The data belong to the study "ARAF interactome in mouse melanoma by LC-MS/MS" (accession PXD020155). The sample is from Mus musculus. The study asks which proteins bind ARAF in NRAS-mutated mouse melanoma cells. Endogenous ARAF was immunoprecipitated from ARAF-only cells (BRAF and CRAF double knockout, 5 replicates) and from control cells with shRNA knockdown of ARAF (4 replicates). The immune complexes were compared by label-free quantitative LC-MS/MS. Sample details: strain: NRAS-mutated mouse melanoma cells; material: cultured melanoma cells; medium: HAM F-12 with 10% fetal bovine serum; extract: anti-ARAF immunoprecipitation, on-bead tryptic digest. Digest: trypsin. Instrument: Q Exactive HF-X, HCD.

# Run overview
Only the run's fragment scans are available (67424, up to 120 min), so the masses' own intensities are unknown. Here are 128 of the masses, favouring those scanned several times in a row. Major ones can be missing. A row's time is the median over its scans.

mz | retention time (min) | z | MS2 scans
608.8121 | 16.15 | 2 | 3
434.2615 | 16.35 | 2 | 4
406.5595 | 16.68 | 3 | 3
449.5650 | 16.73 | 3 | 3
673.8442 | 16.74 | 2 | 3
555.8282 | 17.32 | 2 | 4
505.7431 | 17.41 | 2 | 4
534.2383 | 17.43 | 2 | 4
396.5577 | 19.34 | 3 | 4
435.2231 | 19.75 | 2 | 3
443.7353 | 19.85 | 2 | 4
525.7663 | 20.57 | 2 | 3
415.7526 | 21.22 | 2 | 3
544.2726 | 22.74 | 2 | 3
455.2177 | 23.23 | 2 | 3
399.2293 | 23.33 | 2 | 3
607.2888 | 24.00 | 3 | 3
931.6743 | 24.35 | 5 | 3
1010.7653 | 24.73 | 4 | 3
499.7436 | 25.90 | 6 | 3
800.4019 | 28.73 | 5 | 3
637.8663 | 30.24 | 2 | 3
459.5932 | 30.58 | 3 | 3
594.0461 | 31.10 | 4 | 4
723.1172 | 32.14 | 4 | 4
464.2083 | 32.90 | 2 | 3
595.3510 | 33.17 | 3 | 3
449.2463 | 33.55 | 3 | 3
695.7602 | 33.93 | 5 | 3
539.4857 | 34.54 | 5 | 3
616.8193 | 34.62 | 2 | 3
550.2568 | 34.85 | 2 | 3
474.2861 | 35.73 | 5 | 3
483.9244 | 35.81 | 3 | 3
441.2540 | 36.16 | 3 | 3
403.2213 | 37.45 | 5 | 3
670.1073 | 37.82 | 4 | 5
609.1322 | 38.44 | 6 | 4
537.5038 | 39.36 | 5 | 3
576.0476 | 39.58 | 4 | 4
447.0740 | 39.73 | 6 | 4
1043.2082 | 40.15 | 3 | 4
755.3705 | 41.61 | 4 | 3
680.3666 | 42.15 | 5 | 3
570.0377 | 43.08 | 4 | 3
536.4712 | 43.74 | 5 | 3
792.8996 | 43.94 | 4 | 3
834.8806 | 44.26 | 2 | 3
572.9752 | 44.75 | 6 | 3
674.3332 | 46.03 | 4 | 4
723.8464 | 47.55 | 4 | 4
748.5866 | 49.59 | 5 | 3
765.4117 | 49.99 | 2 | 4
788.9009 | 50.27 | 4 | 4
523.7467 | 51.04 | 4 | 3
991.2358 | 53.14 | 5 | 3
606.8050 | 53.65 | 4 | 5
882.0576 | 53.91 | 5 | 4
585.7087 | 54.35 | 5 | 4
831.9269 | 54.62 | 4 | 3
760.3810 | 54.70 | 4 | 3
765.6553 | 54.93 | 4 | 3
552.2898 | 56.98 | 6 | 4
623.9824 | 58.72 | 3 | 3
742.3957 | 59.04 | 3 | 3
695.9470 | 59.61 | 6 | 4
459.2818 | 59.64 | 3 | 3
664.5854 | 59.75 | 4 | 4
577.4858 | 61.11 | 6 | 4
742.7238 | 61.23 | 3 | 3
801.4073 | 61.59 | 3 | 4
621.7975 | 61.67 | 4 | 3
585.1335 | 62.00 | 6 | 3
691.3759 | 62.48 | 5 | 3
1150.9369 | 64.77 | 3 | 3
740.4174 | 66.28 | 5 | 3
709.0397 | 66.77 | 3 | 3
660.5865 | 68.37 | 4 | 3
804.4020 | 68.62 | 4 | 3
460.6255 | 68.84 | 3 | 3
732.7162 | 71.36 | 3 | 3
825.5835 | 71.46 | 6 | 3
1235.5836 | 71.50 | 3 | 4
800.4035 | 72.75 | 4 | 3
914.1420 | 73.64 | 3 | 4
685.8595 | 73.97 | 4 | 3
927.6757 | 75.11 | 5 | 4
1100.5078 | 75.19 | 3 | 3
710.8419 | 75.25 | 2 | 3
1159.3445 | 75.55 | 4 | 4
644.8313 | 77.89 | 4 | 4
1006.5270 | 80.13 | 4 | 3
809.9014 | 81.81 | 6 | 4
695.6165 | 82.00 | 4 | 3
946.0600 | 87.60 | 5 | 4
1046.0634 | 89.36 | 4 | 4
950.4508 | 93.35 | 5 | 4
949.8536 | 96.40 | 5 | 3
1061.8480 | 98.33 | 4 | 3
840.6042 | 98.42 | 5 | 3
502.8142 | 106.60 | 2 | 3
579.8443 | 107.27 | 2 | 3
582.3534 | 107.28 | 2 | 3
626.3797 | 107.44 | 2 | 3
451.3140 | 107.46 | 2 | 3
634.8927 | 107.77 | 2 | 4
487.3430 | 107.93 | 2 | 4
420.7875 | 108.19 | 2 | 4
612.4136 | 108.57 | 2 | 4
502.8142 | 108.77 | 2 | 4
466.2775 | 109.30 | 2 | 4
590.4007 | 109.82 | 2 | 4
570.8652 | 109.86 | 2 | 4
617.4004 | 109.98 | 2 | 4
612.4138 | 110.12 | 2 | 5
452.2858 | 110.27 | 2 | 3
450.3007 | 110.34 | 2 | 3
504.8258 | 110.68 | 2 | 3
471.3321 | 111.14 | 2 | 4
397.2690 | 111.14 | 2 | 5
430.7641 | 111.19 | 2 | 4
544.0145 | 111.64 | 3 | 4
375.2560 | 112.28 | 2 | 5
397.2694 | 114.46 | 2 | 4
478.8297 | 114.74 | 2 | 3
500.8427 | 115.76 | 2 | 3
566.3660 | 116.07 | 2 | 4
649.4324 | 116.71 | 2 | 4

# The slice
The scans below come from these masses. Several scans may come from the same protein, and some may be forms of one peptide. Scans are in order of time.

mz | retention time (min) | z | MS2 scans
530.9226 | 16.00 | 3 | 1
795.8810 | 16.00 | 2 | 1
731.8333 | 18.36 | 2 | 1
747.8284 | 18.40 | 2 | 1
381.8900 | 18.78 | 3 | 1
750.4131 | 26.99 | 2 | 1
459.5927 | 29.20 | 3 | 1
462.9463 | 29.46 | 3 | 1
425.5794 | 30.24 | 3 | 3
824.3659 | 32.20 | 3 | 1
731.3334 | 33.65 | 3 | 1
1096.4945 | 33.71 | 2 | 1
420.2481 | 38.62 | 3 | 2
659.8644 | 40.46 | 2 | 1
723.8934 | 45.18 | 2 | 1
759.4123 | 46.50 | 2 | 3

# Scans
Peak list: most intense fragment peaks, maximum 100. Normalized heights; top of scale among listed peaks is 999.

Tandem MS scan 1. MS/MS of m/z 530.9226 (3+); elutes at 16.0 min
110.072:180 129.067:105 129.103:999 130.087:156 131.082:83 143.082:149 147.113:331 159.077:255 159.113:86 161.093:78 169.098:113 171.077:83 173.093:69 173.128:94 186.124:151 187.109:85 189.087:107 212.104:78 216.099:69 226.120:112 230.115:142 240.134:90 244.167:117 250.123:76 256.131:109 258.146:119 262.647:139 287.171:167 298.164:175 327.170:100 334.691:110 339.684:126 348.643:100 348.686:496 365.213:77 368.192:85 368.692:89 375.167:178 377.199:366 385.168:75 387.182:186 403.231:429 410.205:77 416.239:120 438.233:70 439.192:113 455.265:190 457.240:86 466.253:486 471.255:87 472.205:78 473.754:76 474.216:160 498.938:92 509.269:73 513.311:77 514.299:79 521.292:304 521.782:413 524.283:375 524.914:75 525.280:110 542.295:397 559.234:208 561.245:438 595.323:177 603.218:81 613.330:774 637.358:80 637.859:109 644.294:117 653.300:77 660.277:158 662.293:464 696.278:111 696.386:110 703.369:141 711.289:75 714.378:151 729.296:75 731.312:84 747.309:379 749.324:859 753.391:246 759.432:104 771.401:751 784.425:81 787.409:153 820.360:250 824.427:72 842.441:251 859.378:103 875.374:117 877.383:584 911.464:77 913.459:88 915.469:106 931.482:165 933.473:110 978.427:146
Best candidate: KGTPASATGASTSSHCK - almost certain, 99%
Source protein: Treacle protein (Tcof1, O08784)
Marked peaks: [(147.113, "y1 +K"), (250.123, "y2 +C"), (387.182, "y3 +H"), (474.216, "y4 +S"), (561.245, "y5 +S"), (662.293, "y6 +T"), (749.324, "y7 +S"), (375.167, "y7^2"), (820.360, "y8 +A"), (877.383, "y9 +G"), (439.192, "y9^2"), (978.427, "y10 +T"), (186.124, "b2 +KG"), (287.171, "b3 +T"), (455.265, "b5 +PA"), (542.295, "b6 +S"), (613.330, "b7 +A"), (714.378, "b8 +T"), (771.401, "b9 +G"), (842.441, "b10 +A"), (129.103, "y1-18"), (130.087, "y1-17"), (731.312, "y7-18"), (859.378, "y9-18"), (169.098, "b2-17"), (438.233, "b5-17"), (524.283, "b6-18"), (262.647, "b6-18^2"), (595.323, "b7-18"), (298.164, "b7-18^2"), (348.686, "b8-18^2"), (753.391, "b9-18"), (377.199, "b9-18^2"), (824.427, "b10-18"), (911.464, "b11-18"), (514.299, "a6"), (524.914, "prec-18^3"), (129.067, "internal GA"), (131.082, "internal GT-28"), (159.077, "internal GT"), (161.093, "internal ST-28"), (171.077, "internal ST-18"), (173.093, "internal AT"), (189.087, "internal ST"), (212.104, "internal ASA-18"), (216.099, "internal GAS"), (230.115, "internal ASA"), (256.131, "internal GTP"), (110.072, "H immonium")]

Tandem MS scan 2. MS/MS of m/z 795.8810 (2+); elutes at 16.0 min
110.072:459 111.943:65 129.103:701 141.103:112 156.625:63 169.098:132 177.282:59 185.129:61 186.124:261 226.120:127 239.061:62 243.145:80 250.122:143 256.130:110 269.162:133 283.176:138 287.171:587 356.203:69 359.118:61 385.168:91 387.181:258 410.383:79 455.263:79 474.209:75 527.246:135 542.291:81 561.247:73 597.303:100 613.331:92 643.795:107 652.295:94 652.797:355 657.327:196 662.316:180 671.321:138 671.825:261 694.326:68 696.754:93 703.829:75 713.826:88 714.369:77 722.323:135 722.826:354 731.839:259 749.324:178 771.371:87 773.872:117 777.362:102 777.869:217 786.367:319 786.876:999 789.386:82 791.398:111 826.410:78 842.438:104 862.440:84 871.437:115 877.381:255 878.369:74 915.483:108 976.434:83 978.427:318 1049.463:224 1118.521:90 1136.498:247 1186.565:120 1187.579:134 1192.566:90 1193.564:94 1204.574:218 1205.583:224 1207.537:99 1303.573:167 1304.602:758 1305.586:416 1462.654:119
Same neutral mass as scan 1, in a different charge state and at about the same time. Shared peaks include scan 1's b10, y2, y3, y4, y5, y7, y9 and y10.
Best candidate: KGTPASATGASTSSHCK - almost certain, 99%
Source protein: Treacle protein (Tcof1, O08784)
Marked peaks: [(250.122, "y2 +CK"), (387.181, "y3 +H"), (474.209, "y4 +S"), (561.247, "y5 +S"), (749.324, "y7 +ST"), (877.381, "y9 +GA"), (978.427, "y10 +T"), (1049.463, "y11 +A"), (1136.498, "y12 +S"), (1207.537, "y13 +A"), (1304.602, "y14 +P"), (652.797, "y14^2"), (1462.654, "y16 +GT"), (731.839, "y16^2"), (186.124, "b2 +KG"), (287.171, "b3 +T"), (455.263, "b5 +PA"), (542.291, "b6 +S"), (613.331, "b7 +A"), (714.369, "b8 +T"), (842.438, "b10 +GA"), (1204.574, "b14"), (671.321, "b15^2 +H"), (722.826, "b16^2 +C"), (129.103, "y1-18"), (643.795, "y14-18^2"), (694.326, "y15-18^2"), (169.098, "b2-17"), (269.162, "b3-18"), (1186.565, "b14-18"), (662.316, "b15-18^2"), (713.826, "b16-18^2"), (786.876, "prec-18^2"), (256.130, "internal GTP"), (110.072, "H immonium"), (1205.583, "b14 iso1")]

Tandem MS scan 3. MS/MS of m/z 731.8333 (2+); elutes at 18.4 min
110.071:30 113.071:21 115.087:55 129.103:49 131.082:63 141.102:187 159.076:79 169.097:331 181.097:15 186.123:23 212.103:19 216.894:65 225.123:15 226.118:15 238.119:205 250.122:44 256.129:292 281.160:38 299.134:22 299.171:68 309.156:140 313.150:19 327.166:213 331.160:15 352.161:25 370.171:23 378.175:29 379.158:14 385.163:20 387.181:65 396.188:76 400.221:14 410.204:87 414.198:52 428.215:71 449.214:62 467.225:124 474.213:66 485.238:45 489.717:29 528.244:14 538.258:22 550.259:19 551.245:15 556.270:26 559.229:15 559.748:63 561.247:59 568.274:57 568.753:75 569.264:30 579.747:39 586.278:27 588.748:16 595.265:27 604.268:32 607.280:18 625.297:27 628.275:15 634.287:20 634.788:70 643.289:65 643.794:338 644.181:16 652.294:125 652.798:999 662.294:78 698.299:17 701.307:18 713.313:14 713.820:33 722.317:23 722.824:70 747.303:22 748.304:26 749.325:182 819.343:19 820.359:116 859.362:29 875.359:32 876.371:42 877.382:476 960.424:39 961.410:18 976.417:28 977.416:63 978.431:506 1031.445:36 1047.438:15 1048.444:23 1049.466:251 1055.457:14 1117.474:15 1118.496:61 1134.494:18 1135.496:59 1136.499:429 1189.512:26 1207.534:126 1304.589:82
Relative to scan 1, the neutral mass is about 128.09 Da lighter. Shared peaks include that scan's y3, y4, y5, y6, y7, y8, y9 and y10. Moved by the same mass: that scan's b3 to 159.076 (b2 here), b5 to 327.166 (b4 here), b6 to 414.198 (b5 here), b7 to 485.238 (b6 here), b8 to 586.278 (b7 here).
Best candidate: GTPASATGASTSSHCK - almost certain, 99%
Source protein: Treacle protein (Tcof1, O08784)
Marked peaks: [(250.122, "y2 +CK"), (387.181, "y3 +H"), (474.213, "y4 +S"), (561.247, "y5 +S"), (662.294, "y6 +T"), (749.325, "y7 +S"), (820.359, "y8 +A"), (877.382, "y9 +G"), (978.431, "y10 +T"), (489.717, "y10^2"), (1049.466, "y11 +A"), (1136.499, "y12 +S"), (568.753, "y12^2"), (1207.534, "y13 +A"), (604.268, "y13^2"), (1304.589, "y14 +P"), (652.798, "y14^2"), (159.076, "b2 +GT"), (256.129, "b3 +P"), (327.166, "b4 +A"), (414.198, "b5 +S"), (485.238, "b6 +A"), (586.278, "b7 +T"), (607.280, "b14^2"), (129.103, "y1-18"), (960.424, "y10-18"), (961.410, "y10-17"), (1118.496, "y12-18"), (559.748, "y12-18^2"), (595.265, "y13-18^2"), (643.794, "y14-18^2"), (238.119, "b3-18"), (309.156, "b4-18"), (396.188, "b5-18"), (467.225, "b6-18"), (568.274, "b7-18"), (625.297, "b8-18"), (131.082, "a2"), (299.171, "a4"), (722.824, "prec-18^2"), (141.102, "internal PA-28"), (169.097, "internal PA"), (331.160, "internal ASAT"), (428.215, "internal PASAT"), (110.071, "H immonium")]

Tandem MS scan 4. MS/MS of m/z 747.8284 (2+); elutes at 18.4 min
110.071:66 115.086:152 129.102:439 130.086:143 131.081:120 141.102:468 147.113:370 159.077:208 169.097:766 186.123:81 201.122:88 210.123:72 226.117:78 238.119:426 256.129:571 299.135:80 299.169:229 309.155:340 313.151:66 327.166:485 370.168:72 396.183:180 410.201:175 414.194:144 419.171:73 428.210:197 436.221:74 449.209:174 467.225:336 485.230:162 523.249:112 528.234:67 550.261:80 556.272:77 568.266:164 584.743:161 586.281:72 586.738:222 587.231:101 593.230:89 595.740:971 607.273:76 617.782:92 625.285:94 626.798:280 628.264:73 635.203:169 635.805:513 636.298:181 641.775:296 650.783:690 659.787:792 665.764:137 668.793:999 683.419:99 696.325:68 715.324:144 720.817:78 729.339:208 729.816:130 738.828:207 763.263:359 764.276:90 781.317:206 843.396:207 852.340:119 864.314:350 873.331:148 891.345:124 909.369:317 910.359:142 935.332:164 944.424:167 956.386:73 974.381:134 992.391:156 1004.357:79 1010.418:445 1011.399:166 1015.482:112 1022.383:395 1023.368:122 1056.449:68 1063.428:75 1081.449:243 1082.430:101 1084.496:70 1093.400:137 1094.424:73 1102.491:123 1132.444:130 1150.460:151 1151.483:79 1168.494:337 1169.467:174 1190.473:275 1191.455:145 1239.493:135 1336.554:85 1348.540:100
Relative to scan 3, the neutral mass is about 31.99 Da heavier. The peaks in common include scan 3's b2, b3, b4, b5, b6, b7 and b14^2. Moved by the same mass: that scan's y3 to 419.171, y5 to 593.230, y7 to 781.317, y8 to 852.340, y9 to 909.369.
Best candidate: GTPASATGASTSSHC[Dioxidation]K - highly likely, 90%
Source protein: Treacle protein (Tcof1, O08784)
Marked peaks: [(147.113, "y1 +K"), (419.171, "y3 +HC[Dioxidation]"), (593.230, "y5 +SS"), (781.317, "y7 +ST"), (852.340, "y8 +A"), (909.369, "y9 +G"), (1010.418, "y10 +T"), (1081.449, "y11 +A"), (1168.494, "y12 +S"), (584.743, "y12^2"), (1336.554, "y14 +PA"), (668.793, "y14^2"), (159.077, "b2 +GT"), (256.129, "b3 +P"), (327.166, "b4 +A"), (414.194, "b5 +S"), (485.230, "b6 +A"), (586.281, "b7 +T"), (607.273, "b14^2"), (1348.540, "b15 +C[Dioxidation]"), (129.102, "y1-18"), (130.086, "y1-17"), (764.276, "y7-17"), (891.345, "y9-18"), (992.391, "y10-18"), (1063.428, "y11-18"), (1150.460, "y12-18"), (1151.483, "y12-17"), (659.787, "y14-18^2"), (238.119, "b3-18"), (309.155, "b4-18"), (396.183, "b5-18"), (467.225, "b6-18"), (568.266, "b7-18"), (625.285, "b8-18"), (696.325, "b9-18"), (665.764, "b15-18^2"), (131.081, "a2"), (299.169, "a4"), (738.828, "prec-18^2"), (141.102, "internal PA-28"), (169.097, "internal PA"), (428.210, "internal PASAT"), (110.071, "H immonium")]

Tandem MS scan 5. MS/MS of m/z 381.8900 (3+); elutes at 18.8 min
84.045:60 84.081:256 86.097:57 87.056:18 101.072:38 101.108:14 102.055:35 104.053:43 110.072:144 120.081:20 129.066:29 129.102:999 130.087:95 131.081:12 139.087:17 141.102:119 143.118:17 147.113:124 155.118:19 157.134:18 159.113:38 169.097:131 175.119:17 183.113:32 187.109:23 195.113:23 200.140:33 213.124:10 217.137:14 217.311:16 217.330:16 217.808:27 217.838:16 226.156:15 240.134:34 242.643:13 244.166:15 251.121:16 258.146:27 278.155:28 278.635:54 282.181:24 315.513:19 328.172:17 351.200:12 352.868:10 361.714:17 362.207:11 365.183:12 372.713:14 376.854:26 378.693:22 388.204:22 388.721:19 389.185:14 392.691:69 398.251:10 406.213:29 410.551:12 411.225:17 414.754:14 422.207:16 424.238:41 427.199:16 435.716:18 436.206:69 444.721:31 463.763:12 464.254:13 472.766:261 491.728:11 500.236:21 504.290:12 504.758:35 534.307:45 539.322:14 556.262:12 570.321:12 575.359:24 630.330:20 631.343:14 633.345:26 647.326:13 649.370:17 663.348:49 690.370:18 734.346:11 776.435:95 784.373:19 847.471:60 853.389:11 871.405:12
Best candidate: AKPALEKQMK - almost certain, 99%
Source protein: Treacle protein (Tcof1, O08784)
Marked peaks: [(147.113, "y1 +K"), (278.155, "y2 +M"), (406.213, "y3 +Q"), (534.307, "y4 +K"), (663.348, "y5 +E"), (776.435, "y6 +L"), (388.721, "y6^2"), (847.471, "y7 +A"), (424.238, "y7^2"), (472.766, "y8^2 +P"), (315.513, "y8^3"), (200.140, "b2 +AK"), (129.102, "y1-18"), (130.087, "y1-17"), (388.204, "y3-18"), (389.185, "y3-17"), (463.763, "y8-18^2"), (464.254, "y8-17^2"), (183.113, "b2-17"), (351.200, "b4-17"), (282.181, "internal PAL"), (411.225, "internal PALE"), (539.322, "internal PALEK"), (84.045, "E-18 immonium"), (84.081, "K-17 immonium"), (86.097, "L/I immonium"), (101.072, "Q immonium"), (101.108, "K immonium"), (102.055, "E immonium"), (104.053, "M immonium")]

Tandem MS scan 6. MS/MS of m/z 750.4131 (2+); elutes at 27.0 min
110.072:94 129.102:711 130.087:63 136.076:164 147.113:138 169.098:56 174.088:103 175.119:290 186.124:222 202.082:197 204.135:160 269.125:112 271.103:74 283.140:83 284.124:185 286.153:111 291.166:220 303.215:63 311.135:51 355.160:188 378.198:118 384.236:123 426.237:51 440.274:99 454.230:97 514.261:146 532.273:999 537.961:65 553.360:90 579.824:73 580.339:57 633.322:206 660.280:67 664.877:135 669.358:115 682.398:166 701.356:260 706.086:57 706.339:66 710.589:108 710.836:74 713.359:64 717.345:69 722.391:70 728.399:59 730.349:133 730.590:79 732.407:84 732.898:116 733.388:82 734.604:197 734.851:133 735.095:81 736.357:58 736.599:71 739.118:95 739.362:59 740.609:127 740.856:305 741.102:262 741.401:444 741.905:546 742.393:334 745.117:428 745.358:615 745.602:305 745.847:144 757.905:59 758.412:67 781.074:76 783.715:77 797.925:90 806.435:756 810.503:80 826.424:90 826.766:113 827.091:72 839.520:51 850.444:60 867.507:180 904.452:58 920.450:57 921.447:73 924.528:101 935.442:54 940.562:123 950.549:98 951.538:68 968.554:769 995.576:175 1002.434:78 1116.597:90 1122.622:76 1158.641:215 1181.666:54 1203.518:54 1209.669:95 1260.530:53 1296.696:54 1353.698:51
Best candidate: QVRPVSTVTPGSSGK - almost certain, 99%
Source protein: Treacle protein (Tcof1, O08784)
Marked peaks: [(147.113, "y1 +K"), (204.135, "y2 +G"), (291.166, "y3 +S"), (378.198, "y4 +S"), (532.273, "y6 +PG"), (633.322, "y7 +T"), (1116.597, "y12"), (384.236, "b3 +QVR"), (867.507, "b8"), (968.554, "b9 +T"), (1122.622, "b11 +PG"), (1209.669, "b12 +S"), (1296.696, "b13 +S"), (129.102, "y1-18"), (130.087, "y1-17"), (186.124, "y2-18"), (514.261, "y6-18"), (950.549, "b9-18"), (940.562, "a9"), (1181.666, "a12"), (741.401, "prec-18^2"), (741.905, "prec-17^2")]

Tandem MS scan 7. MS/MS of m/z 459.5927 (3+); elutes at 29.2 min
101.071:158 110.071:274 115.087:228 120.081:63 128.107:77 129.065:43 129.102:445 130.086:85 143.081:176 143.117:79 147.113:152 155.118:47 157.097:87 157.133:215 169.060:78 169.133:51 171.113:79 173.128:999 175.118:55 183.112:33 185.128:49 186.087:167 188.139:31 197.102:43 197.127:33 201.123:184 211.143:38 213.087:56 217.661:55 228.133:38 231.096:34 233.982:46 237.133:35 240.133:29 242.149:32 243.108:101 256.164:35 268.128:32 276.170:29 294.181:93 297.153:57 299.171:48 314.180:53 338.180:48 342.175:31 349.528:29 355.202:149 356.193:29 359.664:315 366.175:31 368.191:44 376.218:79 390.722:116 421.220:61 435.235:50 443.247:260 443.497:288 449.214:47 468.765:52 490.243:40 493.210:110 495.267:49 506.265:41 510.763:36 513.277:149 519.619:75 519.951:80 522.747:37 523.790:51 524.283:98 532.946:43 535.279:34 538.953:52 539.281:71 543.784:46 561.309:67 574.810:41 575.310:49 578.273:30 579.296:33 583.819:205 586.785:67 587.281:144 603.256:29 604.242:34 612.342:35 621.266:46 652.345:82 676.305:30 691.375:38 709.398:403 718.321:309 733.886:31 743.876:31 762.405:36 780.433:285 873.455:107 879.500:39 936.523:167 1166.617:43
Best candidate: AALGQGVAPVHTQK - almost certain, 99%
Source protein: Treacle protein (Tcof1, O08784)
Marked peaks: [(147.113, "y1 +K"), (376.218, "y3 +TQ"), (513.277, "y4 +H"), (612.342, "y5 +V"), (709.398, "y6 +P"), (355.202, "y6^2"), (780.433, "y7 +A"), (390.722, "y7^2"), (879.500, "y8 +V"), (936.523, "y9 +G"), (468.765, "y9^2"), (561.309, "y11^2 +GQ"), (143.081, "b2 +AA"), (256.164, "b3 +L"), (129.102, "y1-18"), (130.086, "y1-17"), (495.267, "y4-18"), (523.790, "y10-18^2"), (524.283, "y10-17^2"), (115.087, "a2"), (228.133, "internal GVA"), (242.149, "internal ALG"), (243.108, "internal GQG"), (299.171, "internal LGQ"), (338.180, "internal VHT"), (342.175, "internal GQGV"), (356.193, "internal LGQG"), (435.235, "internal PVHT"), (101.071, "Q immonium"), (110.071, "H immonium")]

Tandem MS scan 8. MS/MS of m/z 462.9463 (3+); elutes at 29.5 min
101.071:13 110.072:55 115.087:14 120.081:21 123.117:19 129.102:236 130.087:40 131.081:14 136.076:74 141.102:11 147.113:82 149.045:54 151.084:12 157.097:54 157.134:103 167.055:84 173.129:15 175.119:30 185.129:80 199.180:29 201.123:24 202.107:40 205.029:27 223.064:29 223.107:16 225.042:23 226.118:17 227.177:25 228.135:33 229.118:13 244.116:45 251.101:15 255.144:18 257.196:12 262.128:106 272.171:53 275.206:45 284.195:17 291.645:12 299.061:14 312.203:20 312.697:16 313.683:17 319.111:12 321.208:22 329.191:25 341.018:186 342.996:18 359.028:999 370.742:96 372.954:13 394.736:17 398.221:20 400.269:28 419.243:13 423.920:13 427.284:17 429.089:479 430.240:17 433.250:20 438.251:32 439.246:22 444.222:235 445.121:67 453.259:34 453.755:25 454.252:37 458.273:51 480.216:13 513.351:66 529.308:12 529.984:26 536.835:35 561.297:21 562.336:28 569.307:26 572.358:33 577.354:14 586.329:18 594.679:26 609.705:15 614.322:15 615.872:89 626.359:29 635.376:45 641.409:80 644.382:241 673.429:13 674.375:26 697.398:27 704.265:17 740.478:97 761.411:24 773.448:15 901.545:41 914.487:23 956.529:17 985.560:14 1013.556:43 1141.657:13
Best candidate: VGSAALRVQMVKK - almost certain, 99%
Source protein: Treacle protein (Tcof1, O08784)
Marked peaks: [(147.113, "y1 +K"), (275.206, "y2 +K"), (536.835, "y9^2"), (572.358, "y10^2 +A"), (615.872, "y11^2 +S"), (644.382, "y12^2 +G"), (157.097, "b2 +VG"), (1013.556, "b10"), (130.087, "y1-17"), (257.196, "y2-18"), (635.376, "y12-18^2"), (226.118, "b3-18"), (433.250, "b9-17^2"), (129.102, "a2"), (985.560, "a10"), (101.071, "Q immonium")]

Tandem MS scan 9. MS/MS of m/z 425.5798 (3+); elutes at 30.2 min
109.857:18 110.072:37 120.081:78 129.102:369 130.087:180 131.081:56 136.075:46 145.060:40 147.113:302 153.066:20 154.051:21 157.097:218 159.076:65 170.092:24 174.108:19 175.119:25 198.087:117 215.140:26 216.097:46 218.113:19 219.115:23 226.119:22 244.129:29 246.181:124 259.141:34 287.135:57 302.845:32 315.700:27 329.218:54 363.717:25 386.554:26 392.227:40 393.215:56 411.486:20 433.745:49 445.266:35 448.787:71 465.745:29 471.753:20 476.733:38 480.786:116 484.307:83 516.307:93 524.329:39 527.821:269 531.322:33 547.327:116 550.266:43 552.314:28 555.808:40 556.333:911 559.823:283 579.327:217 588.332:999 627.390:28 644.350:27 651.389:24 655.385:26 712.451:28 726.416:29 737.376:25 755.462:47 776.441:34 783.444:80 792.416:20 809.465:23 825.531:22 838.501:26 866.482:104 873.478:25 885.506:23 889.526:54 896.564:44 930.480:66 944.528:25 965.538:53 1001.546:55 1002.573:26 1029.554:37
Compared with scan 8, this peptide measures about 112.10 Da lighter. Recurring here: that scan's b2 and y1. Moved by the same mass, divided by the ion's charge: scan 8's y9^2 to 480.786 (y8^2 here), y10^2 to 516.307 (y9^2 here), y11^2 to 559.823 (y10^2 here), y12^2 to 588.332 (y11^2 here).
Best candidate: VGSAALRVQM[Oxidation]VK - almost certain, 99%
Source protein: Treacle protein (Tcof1, O08784)
Marked peaks: [(147.113, "y1 +K"), (246.181, "y2 +V"), (393.215, "y3 +M[Oxidation]"), (776.441, "y6 +RVQ"), (889.526, "y7 +L"), (445.266, "y7^2"), (480.786, "y8^2 +A"), (516.307, "y9^2 +A"), (559.823, "y10^2 +S"), (588.332, "y11^2 +G"), (157.097, "b2 +VG"), (244.129, "b3 +S"), (655.385, "b7"), (1029.554, "b10 +VQM[Oxidation]"), (130.087, "y1-17"), (329.218, "y3-64"), (825.531, "y7-64"), (896.564, "y8-64"), (448.787, "y8-64^2"), (484.307, "y9-64^2"), (527.821, "y10-64^2"), (556.333, "y11-64^2"), (579.327, "y11-18^2"), (226.119, "b3-18"), (555.808, "b11-18^2"), (129.102, "a2"), (627.390, "a7"), (131.081, "internal SA-28"), (145.060, "internal GS"), (159.076, "internal SA"), (198.087, "internal GSA-18"), (216.097, "internal GSA"), (287.135, "internal GSAA")]

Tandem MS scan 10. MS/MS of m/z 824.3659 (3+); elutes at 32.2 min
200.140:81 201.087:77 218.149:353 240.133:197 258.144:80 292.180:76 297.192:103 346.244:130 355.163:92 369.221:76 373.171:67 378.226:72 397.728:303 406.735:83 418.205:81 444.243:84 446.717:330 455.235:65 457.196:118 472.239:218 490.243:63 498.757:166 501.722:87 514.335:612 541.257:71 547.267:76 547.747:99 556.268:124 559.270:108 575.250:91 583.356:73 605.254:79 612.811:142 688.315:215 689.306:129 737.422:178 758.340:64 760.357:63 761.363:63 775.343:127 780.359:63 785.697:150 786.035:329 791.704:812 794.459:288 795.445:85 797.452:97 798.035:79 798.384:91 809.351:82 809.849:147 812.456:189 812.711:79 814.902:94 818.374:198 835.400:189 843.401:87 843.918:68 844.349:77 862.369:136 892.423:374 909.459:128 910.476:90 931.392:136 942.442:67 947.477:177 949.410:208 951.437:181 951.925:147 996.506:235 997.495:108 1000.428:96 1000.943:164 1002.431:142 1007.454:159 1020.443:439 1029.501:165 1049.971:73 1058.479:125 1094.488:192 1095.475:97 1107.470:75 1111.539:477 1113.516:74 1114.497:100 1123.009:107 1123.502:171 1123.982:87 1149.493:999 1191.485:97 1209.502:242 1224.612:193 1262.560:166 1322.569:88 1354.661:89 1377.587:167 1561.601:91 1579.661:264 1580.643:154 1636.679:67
Best candidate: KEDVSESSSAELDSDGPGS[Phospho]PAKAK - almost certain, 99%
Source protein: Treacle protein (Tcof1, O08784)
Marked peaks: [(218.149, "y2 +AK"), (346.244, "y3 +K"), (514.335, "y5 +PA"), (835.400, "y8 +PGS[Phospho]"), (418.205, "y8^2"), (892.423, "y9 +G"), (446.717, "y9^2"), (1007.454, "y10 +D"), (1094.488, "y11 +S"), (547.747, "y11^2"), (1209.502, "y12 +D"), (605.254, "y12^2"), (1000.428, "y20^2"), (1049.971, "y21^2 +V"), (1107.470, "y22^2 +D"), (258.144, "b2 +KE"), (373.171, "b3 +D"), (472.239, "b4 +V"), (559.270, "b5 +S"), (688.315, "b6 +E"), (775.343, "b7 +S"), (862.369, "b8 +S"), (949.410, "b9 +S"), (1020.443, "b10 +A"), (1149.493, "b11 +E"), (575.250, "b11^2"), (1262.560, "b12 +L"), (1377.587, "b13 +D"), (689.306, "b13^2"), (1579.661, "b15 +SD"), (1636.679, "b16 +G"), (200.140, "y2-18"), (583.356, "y6-98"), (292.180, "y6-98^2"), (737.422, "y8-98"), (369.221, "y8-98^2"), (794.459, "y9-98"), (397.728, "y9-98^2"), (455.235, "y10-98^2"), (996.506, "y11-98"), (498.757, "y11-98^2"), (1111.539, "y12-98"), (1191.485, "y12-18"), (556.268, "y12-98^2"), (1224.612, "y13-98"), (612.811, "y13-98^2"), (843.401, "y18-98^2"), (951.437, "y20-98^2"), (1058.479, "y22-98^2"), (1123.009, "y23-98^2"), (240.133, "b2-18"), (355.163, "b3-18"), (541.257, "b5-18"), (931.392, "b9-18"), (1002.431, "b10-18"), (501.722, "b10-18^2"), (809.849, "b16-18^2"), (444.243, "a4"), (791.704, "prec-98^3"), (818.374, "prec-18^3"), (201.087, "internal AE"), (297.192, "internal PAK"), (1123.502, "y23-98^2 iso1")]

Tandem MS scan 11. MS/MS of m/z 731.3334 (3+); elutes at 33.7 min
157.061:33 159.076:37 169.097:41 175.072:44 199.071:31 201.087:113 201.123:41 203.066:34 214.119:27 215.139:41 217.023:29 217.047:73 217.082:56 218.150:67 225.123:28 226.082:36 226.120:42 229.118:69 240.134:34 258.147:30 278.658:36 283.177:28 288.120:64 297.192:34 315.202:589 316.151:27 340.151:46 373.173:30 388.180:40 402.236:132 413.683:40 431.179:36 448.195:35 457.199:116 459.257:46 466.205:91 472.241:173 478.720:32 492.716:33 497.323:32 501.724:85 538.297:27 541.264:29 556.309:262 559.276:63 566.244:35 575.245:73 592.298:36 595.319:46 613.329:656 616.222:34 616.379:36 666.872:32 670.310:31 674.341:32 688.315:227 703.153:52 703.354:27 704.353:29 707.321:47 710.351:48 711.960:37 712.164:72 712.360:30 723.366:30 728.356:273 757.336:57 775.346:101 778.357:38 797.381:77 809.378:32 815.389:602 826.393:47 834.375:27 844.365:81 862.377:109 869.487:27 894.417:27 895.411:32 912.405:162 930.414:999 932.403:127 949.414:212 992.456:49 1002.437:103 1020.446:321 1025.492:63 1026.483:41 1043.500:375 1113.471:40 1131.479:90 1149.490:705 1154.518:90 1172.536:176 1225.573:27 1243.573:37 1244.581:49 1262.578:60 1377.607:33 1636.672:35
Compared with scan 10, the neutral mass is about 279.10 Da lighter. Shared peaks include scan 10's b9, b10, b11, b11^2, b12, b13, b16 and y2. Shifted by that mass, divided by the ion's charge: scan 10's y8 to 556.309 (y6 here), y8^2 to 278.658 (y6^2 here), y9 to 613.329 (y7 here), y10 to 728.356 (y8 here), y11 to 815.389 (y9 here).
Best candidate: KEDVSESSSAELDSDGPGSPAK - almost certain, 99%
Source protein: Treacle protein (Tcof1, O08784)
Marked peaks: [(218.150, "y2 +AK"), (315.202, "y3 +P"), (402.236, "y4 +S"), (459.257, "y5 +G"), (556.309, "y6 +P"), (278.658, "y6^2"), (613.329, "y7 +G"), (728.356, "y8 +D"), (815.389, "y9 +S"), (930.414, "y10 +D"), (1043.500, "y11 +L"), (1172.536, "y12 +E"), (1243.573, "y13 +A"), (258.147, "b2 +KE"), (373.173, "b3 +D"), (472.241, "b4 +V"), (559.276, "b5 +S"), (688.315, "b6 +E"), (775.346, "b7 +S"), (388.180, "b7^2"), (862.377, "b8 +S"), (949.414, "b9 +S"), (1020.446, "b10 +A"), (1149.490, "b11 +E"), (575.245, "b11^2"), (1262.578, "b12 +L"), (1377.607, "b13 +D"), (1636.672, "b16 +SDG"), (201.123, "y2-17"), (297.192, "y3-18"), (538.297, "y6-18"), (595.319, "y7-18"), (710.351, "y8-18"), (797.381, "y9-18"), (912.405, "y10-18"), (457.199, "y10-17^2"), (1025.492, "y11-18"), (1026.483, "y11-17"), (1225.573, "y13-18"), (240.134, "b2-18"), (541.264, "b5-18"), (670.310, "b6-18"), (757.336, "b7-18"), (844.365, "b8-18"), (466.205, "b9-18^2"), (1002.437, "b10-18"), (501.724, "b10-18^2"), (1131.479, "b11-18"), (566.244, "b11-18^2"), (992.456, "a10"), (157.061, "internal SS-18"), (159.076, "internal SA"), (169.097, "internal PA"), (175.072, "internal SS"), (199.071, "internal SE-18"), (201.087, "internal AE"), (203.066, "internal DS"), (217.082, "internal SE"), (229.118, "internal LD"), (288.120, "internal SAE"), (316.151, "internal VSE"), (431.179, "internal EDVS"), (1244.581, "y13 iso1")]

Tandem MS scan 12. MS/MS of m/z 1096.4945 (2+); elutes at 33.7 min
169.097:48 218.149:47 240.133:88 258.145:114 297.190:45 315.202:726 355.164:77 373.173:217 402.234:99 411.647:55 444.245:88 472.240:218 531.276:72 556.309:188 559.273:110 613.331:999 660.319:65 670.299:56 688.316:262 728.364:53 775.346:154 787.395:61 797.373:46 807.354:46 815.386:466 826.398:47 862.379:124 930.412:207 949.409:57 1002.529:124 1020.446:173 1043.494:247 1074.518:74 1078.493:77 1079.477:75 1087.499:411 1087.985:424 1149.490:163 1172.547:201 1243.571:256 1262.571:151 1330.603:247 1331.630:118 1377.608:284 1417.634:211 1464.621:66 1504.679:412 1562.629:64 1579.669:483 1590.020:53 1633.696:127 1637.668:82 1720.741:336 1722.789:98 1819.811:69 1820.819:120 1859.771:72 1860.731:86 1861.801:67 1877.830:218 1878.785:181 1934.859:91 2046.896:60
The same neutral mass as scan 11, at another charge and at about the same time. Recurring here: that scan's y6, y7, y8, y9, y10, y11, y12 and y13.
Best candidate: KEDVSESSSAELDSDGPGSPAK - almost certain, 99%
Source protein: Treacle protein (Tcof1, O08784)
Marked peaks: [(218.149, "y2 +AK"), (315.202, "y3 +P"), (402.234, "y4 +S"), (556.309, "y6 +PG"), (613.331, "y7 +G"), (728.364, "y8 +D"), (815.386, "y9 +S"), (930.412, "y10 +D"), (1043.494, "y11 +L"), (1172.547, "y12 +E"), (1243.571, "y13 +A"), (1330.603, "y14 +S"), (1417.634, "y15 +S"), (1504.679, "y16 +S"), (1633.696, "y17 +E"), (1720.741, "y18 +S"), (1819.811, "y19 +V"), (1934.859, "y20 +D"), (258.145, "b2 +KE"), (373.173, "b3 +D"), (472.240, "b4 +V"), (559.273, "b5 +S"), (688.316, "b6 +E"), (775.346, "b7 +S"), (862.379, "b8 +S"), (949.409, "b9 +S"), (1020.446, "b10 +A"), (1149.490, "b11 +E"), (1262.571, "b12 +L"), (1377.608, "b13 +D"), (1464.621, "b14 +S"), (1579.669, "b15 +D"), (297.190, "y3-18"), (797.373, "y9-18"), (2046.896, "y21-17"), (240.133, "b2-18"), (355.164, "b3-18"), (670.299, "b6-18"), (1562.629, "b15-17"), (1859.771, "b19-18"), (1860.731, "b19-17"), (444.245, "a4"), (531.276, "a5"), (660.319, "a6"), (1087.499, "prec-18^2"), (1087.985, "prec-17^2"), (169.097, "internal PA"), (1820.819, "y19 iso1")]

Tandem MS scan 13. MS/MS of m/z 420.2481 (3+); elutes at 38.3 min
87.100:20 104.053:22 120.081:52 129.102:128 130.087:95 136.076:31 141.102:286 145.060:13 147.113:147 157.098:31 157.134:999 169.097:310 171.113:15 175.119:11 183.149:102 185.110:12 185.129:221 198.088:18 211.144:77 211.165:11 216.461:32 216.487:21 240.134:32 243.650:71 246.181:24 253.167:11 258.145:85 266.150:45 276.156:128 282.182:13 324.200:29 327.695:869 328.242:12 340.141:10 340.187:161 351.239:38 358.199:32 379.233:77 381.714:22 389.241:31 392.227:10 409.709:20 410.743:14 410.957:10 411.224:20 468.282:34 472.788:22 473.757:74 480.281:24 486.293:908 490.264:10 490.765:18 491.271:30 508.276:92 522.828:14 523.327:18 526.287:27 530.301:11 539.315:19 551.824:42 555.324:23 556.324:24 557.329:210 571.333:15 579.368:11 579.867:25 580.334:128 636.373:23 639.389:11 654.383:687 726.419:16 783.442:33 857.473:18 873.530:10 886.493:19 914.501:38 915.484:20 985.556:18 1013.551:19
Relative to scan 9, the neutral mass is about 16.00 Da lighter. The peaks in common include scan 9's b2, y1 and y2. Shifted by that mass, divided by the ion's charge: that scan's b10 to 1013.551, y7 to 873.530, y8^2 to 472.788, y10^2 to 551.824, y11^2 to 580.334.
Best candidate: VGSAALRVQMVK - highly likely, 90%
Source protein: Treacle protein (Tcof1, O08784)
Marked peaks: [(147.113, "y1 +K"), (246.181, "y2 +V"), (873.530, "y7"), (472.788, "y8^2 +A"), (551.824, "y10^2 +SA"), (580.334, "y11^2 +G"), (157.098, "b2 +VG"), (1013.551, "b10"), (130.087, "y1-17"), (571.333, "y11-18^2"), (129.102, "a2"), (985.556, "a10"), (104.053, "M immonium")]

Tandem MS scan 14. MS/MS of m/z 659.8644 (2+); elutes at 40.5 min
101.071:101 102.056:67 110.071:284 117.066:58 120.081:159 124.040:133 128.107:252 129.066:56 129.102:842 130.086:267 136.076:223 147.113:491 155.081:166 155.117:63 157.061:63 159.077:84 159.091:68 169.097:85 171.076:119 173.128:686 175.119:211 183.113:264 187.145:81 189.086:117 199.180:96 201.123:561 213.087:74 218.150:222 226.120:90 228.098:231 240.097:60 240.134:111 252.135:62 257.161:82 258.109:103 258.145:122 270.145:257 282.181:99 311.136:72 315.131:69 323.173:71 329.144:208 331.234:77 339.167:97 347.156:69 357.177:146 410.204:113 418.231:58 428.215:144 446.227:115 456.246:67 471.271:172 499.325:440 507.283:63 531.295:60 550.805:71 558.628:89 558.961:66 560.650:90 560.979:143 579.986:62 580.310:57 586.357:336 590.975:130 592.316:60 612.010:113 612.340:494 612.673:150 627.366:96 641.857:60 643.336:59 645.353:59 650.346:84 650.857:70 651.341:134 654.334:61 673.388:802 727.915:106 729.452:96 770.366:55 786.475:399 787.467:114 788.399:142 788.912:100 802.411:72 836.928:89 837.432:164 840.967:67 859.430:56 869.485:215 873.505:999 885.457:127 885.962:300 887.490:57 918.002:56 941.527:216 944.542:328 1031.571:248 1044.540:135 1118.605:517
Best candidate: VTSSASLSSPALAK - almost certain, 99%
Source protein: Treacle protein (Tcof1, O08784)
Marked peaks: [(147.113, "y1 +K"), (218.150, "y2 +A"), (331.234, "y3 +L"), (499.325, "y5 +PA"), (586.357, "y6 +S"), (673.388, "y7 +S"), (786.475, "y8 +L"), (873.505, "y9 +S"), (944.542, "y10 +A"), (1031.571, "y11 +S"), (1118.605, "y12 +S"), (201.123, "b2 +VT"), (446.227, "b5 +SSA"), (129.102, "y1-18"), (130.086, "y1-17"), (507.283, "y11-18^2"), (550.805, "y12-18^2"), (183.113, "b2-18"), (270.145, "b3-18"), (357.177, "b4-18"), (428.215, "b5-18"), (173.128, "a2"), (418.231, "a5"), (650.857, "prec-18^2"), (159.077, "internal SA"), (169.097, "internal PA"), (171.076, "internal TS-18"), (189.086, "internal TS"), (282.181, "internal PAL"), (347.156, "internal TSSA")]

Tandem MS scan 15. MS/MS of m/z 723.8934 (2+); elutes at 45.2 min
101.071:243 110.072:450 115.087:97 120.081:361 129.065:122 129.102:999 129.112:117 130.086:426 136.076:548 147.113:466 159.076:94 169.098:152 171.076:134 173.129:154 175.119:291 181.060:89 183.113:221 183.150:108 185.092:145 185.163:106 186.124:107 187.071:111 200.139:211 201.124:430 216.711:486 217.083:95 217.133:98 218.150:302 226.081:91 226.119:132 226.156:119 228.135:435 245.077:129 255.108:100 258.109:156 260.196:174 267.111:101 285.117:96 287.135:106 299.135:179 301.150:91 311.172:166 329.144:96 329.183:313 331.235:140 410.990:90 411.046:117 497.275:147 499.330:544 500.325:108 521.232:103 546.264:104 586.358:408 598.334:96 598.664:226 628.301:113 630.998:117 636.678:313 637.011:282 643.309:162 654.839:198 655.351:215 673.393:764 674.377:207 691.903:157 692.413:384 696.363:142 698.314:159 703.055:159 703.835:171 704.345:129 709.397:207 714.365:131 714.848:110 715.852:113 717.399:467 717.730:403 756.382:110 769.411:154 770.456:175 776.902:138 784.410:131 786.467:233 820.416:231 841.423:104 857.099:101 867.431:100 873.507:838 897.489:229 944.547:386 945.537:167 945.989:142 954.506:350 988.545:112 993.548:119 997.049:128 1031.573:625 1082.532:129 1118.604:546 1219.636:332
Compared with scan 14, this peptide measures about 128.06 Da heavier. The peaks in common include that scan's y5, y6, y7, y8, y9, y10, y11 and y12. Moved by the same mass: scan 14's b2 to 329.183 (b4 here).
Best candidate: GAVTSSASLSSPALAK - almost certain, 99%
Source protein: Treacle protein (Tcof1, O08784)
Marked peaks: [(147.113, "y1 +K"), (218.150, "y2 +A"), (331.235, "y3 +L"), (499.330, "y5 +PA"), (586.358, "y6 +S"), (673.393, "y7 +S"), (786.467, "y8 +L"), (873.507, "y9 +S"), (944.547, "y10 +A"), (1031.573, "y11 +S"), (1118.604, "y12 +S"), (1219.636, "y13 +T"), (129.065, "b2 +GA"), (228.135, "b3 +V"), (329.183, "b4 +T"), (129.102, "y1-18"), (130.086, "y1-17"), (201.124, "y2-17"), (311.172, "b4-18"), (643.309, "b8-18"), (756.382, "b9-18"), (101.071, "a2"), (200.139, "a3")]

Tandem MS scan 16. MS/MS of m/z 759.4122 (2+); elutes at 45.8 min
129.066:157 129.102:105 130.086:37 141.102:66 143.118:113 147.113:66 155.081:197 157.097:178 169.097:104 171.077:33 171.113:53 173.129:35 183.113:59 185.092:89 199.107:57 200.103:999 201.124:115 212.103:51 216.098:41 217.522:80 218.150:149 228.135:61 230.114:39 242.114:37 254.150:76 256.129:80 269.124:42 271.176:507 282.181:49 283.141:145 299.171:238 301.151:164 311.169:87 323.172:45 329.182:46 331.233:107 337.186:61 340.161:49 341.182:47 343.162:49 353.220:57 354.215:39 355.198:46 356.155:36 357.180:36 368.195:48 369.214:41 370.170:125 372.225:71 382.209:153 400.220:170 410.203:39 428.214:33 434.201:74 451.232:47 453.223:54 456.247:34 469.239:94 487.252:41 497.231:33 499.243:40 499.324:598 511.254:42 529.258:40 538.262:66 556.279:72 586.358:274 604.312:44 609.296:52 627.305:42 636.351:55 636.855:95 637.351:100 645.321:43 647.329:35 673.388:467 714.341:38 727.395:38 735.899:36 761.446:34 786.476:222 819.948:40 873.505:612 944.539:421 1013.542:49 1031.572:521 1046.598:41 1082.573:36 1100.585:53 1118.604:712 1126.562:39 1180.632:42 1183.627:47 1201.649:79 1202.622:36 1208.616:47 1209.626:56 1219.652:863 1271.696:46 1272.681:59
Compared with scan 15, the neutral mass is about 71.04 Da heavier. Recurring here: that scan's y6, y7, y8, y9, y10, y11, y12 and y13. Moved by the same mass: that scan's b2 to 200.103 (b3 here), b3 to 299.171 (b4 here), b4 to 400.220 (b5 here).
Best candidate: AGAVTSSASLSSPALAK - almost certain, 99%
Source protein: Treacle protein (Tcof1, O08784)
Marked peaks: [(147.113, "y1 +K"), (218.150, "y2 +A"), (331.233, "y3 +L"), (499.324, "y5 +PA"), (586.358, "y6 +S"), (673.388, "y7 +S"), (786.476, "y8 +L"), (873.505, "y9 +S"), (944.539, "y10 +A"), (1031.572, "y11 +S"), (1118.604, "y12 +S"), (1219.652, "y13 +T"), (129.066, "b2 +AG"), (200.103, "b3 +A"), (299.171, "b4 +V"), (400.220, "b5 +T"), (487.252, "b6 +S"), (645.321, "b8 +SA"), (129.102, "y1-18"), (130.086, "y1-17"), (201.124, "y2-17"), (1100.585, "y12-18"), (1201.649, "y13-18"), (1202.622, "y13-17"), (382.209, "b5-18"), (469.239, "b6-18"), (627.305, "b8-18"), (714.341, "b9-18"), (271.176, "a4"), (372.225, "a5"), (141.102, "internal PA-28"), (143.118, "internal AV-28"), (157.097, "internal SP-28"), (169.097, "internal PA"), (171.113, "internal AV"), (185.092, "internal SP"), (228.135, "internal GAV"), (256.129, "internal SPA"), (282.181, "internal PAL"), (329.182, "internal GAVT"), (343.162, "internal SSPA"), (353.220, "internal PALA"), (369.214, "internal SPAL")]

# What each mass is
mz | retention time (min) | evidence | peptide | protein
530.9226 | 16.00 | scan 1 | KGTPASATGASTSSHCK | Tcof1
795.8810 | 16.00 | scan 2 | KGTPASATGASTSSHCK | Tcof1
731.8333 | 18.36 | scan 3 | GTPASATGASTSSHCK | Tcof1
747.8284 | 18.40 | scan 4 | GTPASATGASTSSHC[Dioxidation]K | Tcof1
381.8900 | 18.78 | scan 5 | AKPALEKQMK | Tcof1
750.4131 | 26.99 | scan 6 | QVRPVSTVTPGSSGK | Tcof1
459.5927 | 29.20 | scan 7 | AALGQGVAPVHTQK | Tcof1
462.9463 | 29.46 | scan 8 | VGSAALRVQMVKK | Tcof1
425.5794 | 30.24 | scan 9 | VGSAALRVQM[Oxidation]VK | Tcof1
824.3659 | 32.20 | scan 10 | KEDVSESSSAELDSDGPGS[Phospho]PAKAK | Tcof1
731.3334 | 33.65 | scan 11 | KEDVSESSSAELDSDGPGSPAK | Tcof1
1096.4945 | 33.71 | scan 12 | KEDVSESSSAELDSDGPGSPAK | Tcof1
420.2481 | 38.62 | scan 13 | VGSAALRVQMVK | Tcof1
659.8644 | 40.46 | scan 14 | VTSSASLSSPALAK | Tcof1
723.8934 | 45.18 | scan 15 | GAVTSSASLSSPALAK | Tcof1
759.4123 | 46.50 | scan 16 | AGAVTSSASLSSPALAK | Tcof1

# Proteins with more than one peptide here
- Scans 1, 2, 3, 4, 5, 6, 7, 8, 9, 10, 11, 12, 13, 14, 15 and 16: 12 peptides of Treacle protein (Tcof1, O08784). These scans cover residues 445-459, 469-504, 551-560, 565-598 and 636-649 of its 1320 residues.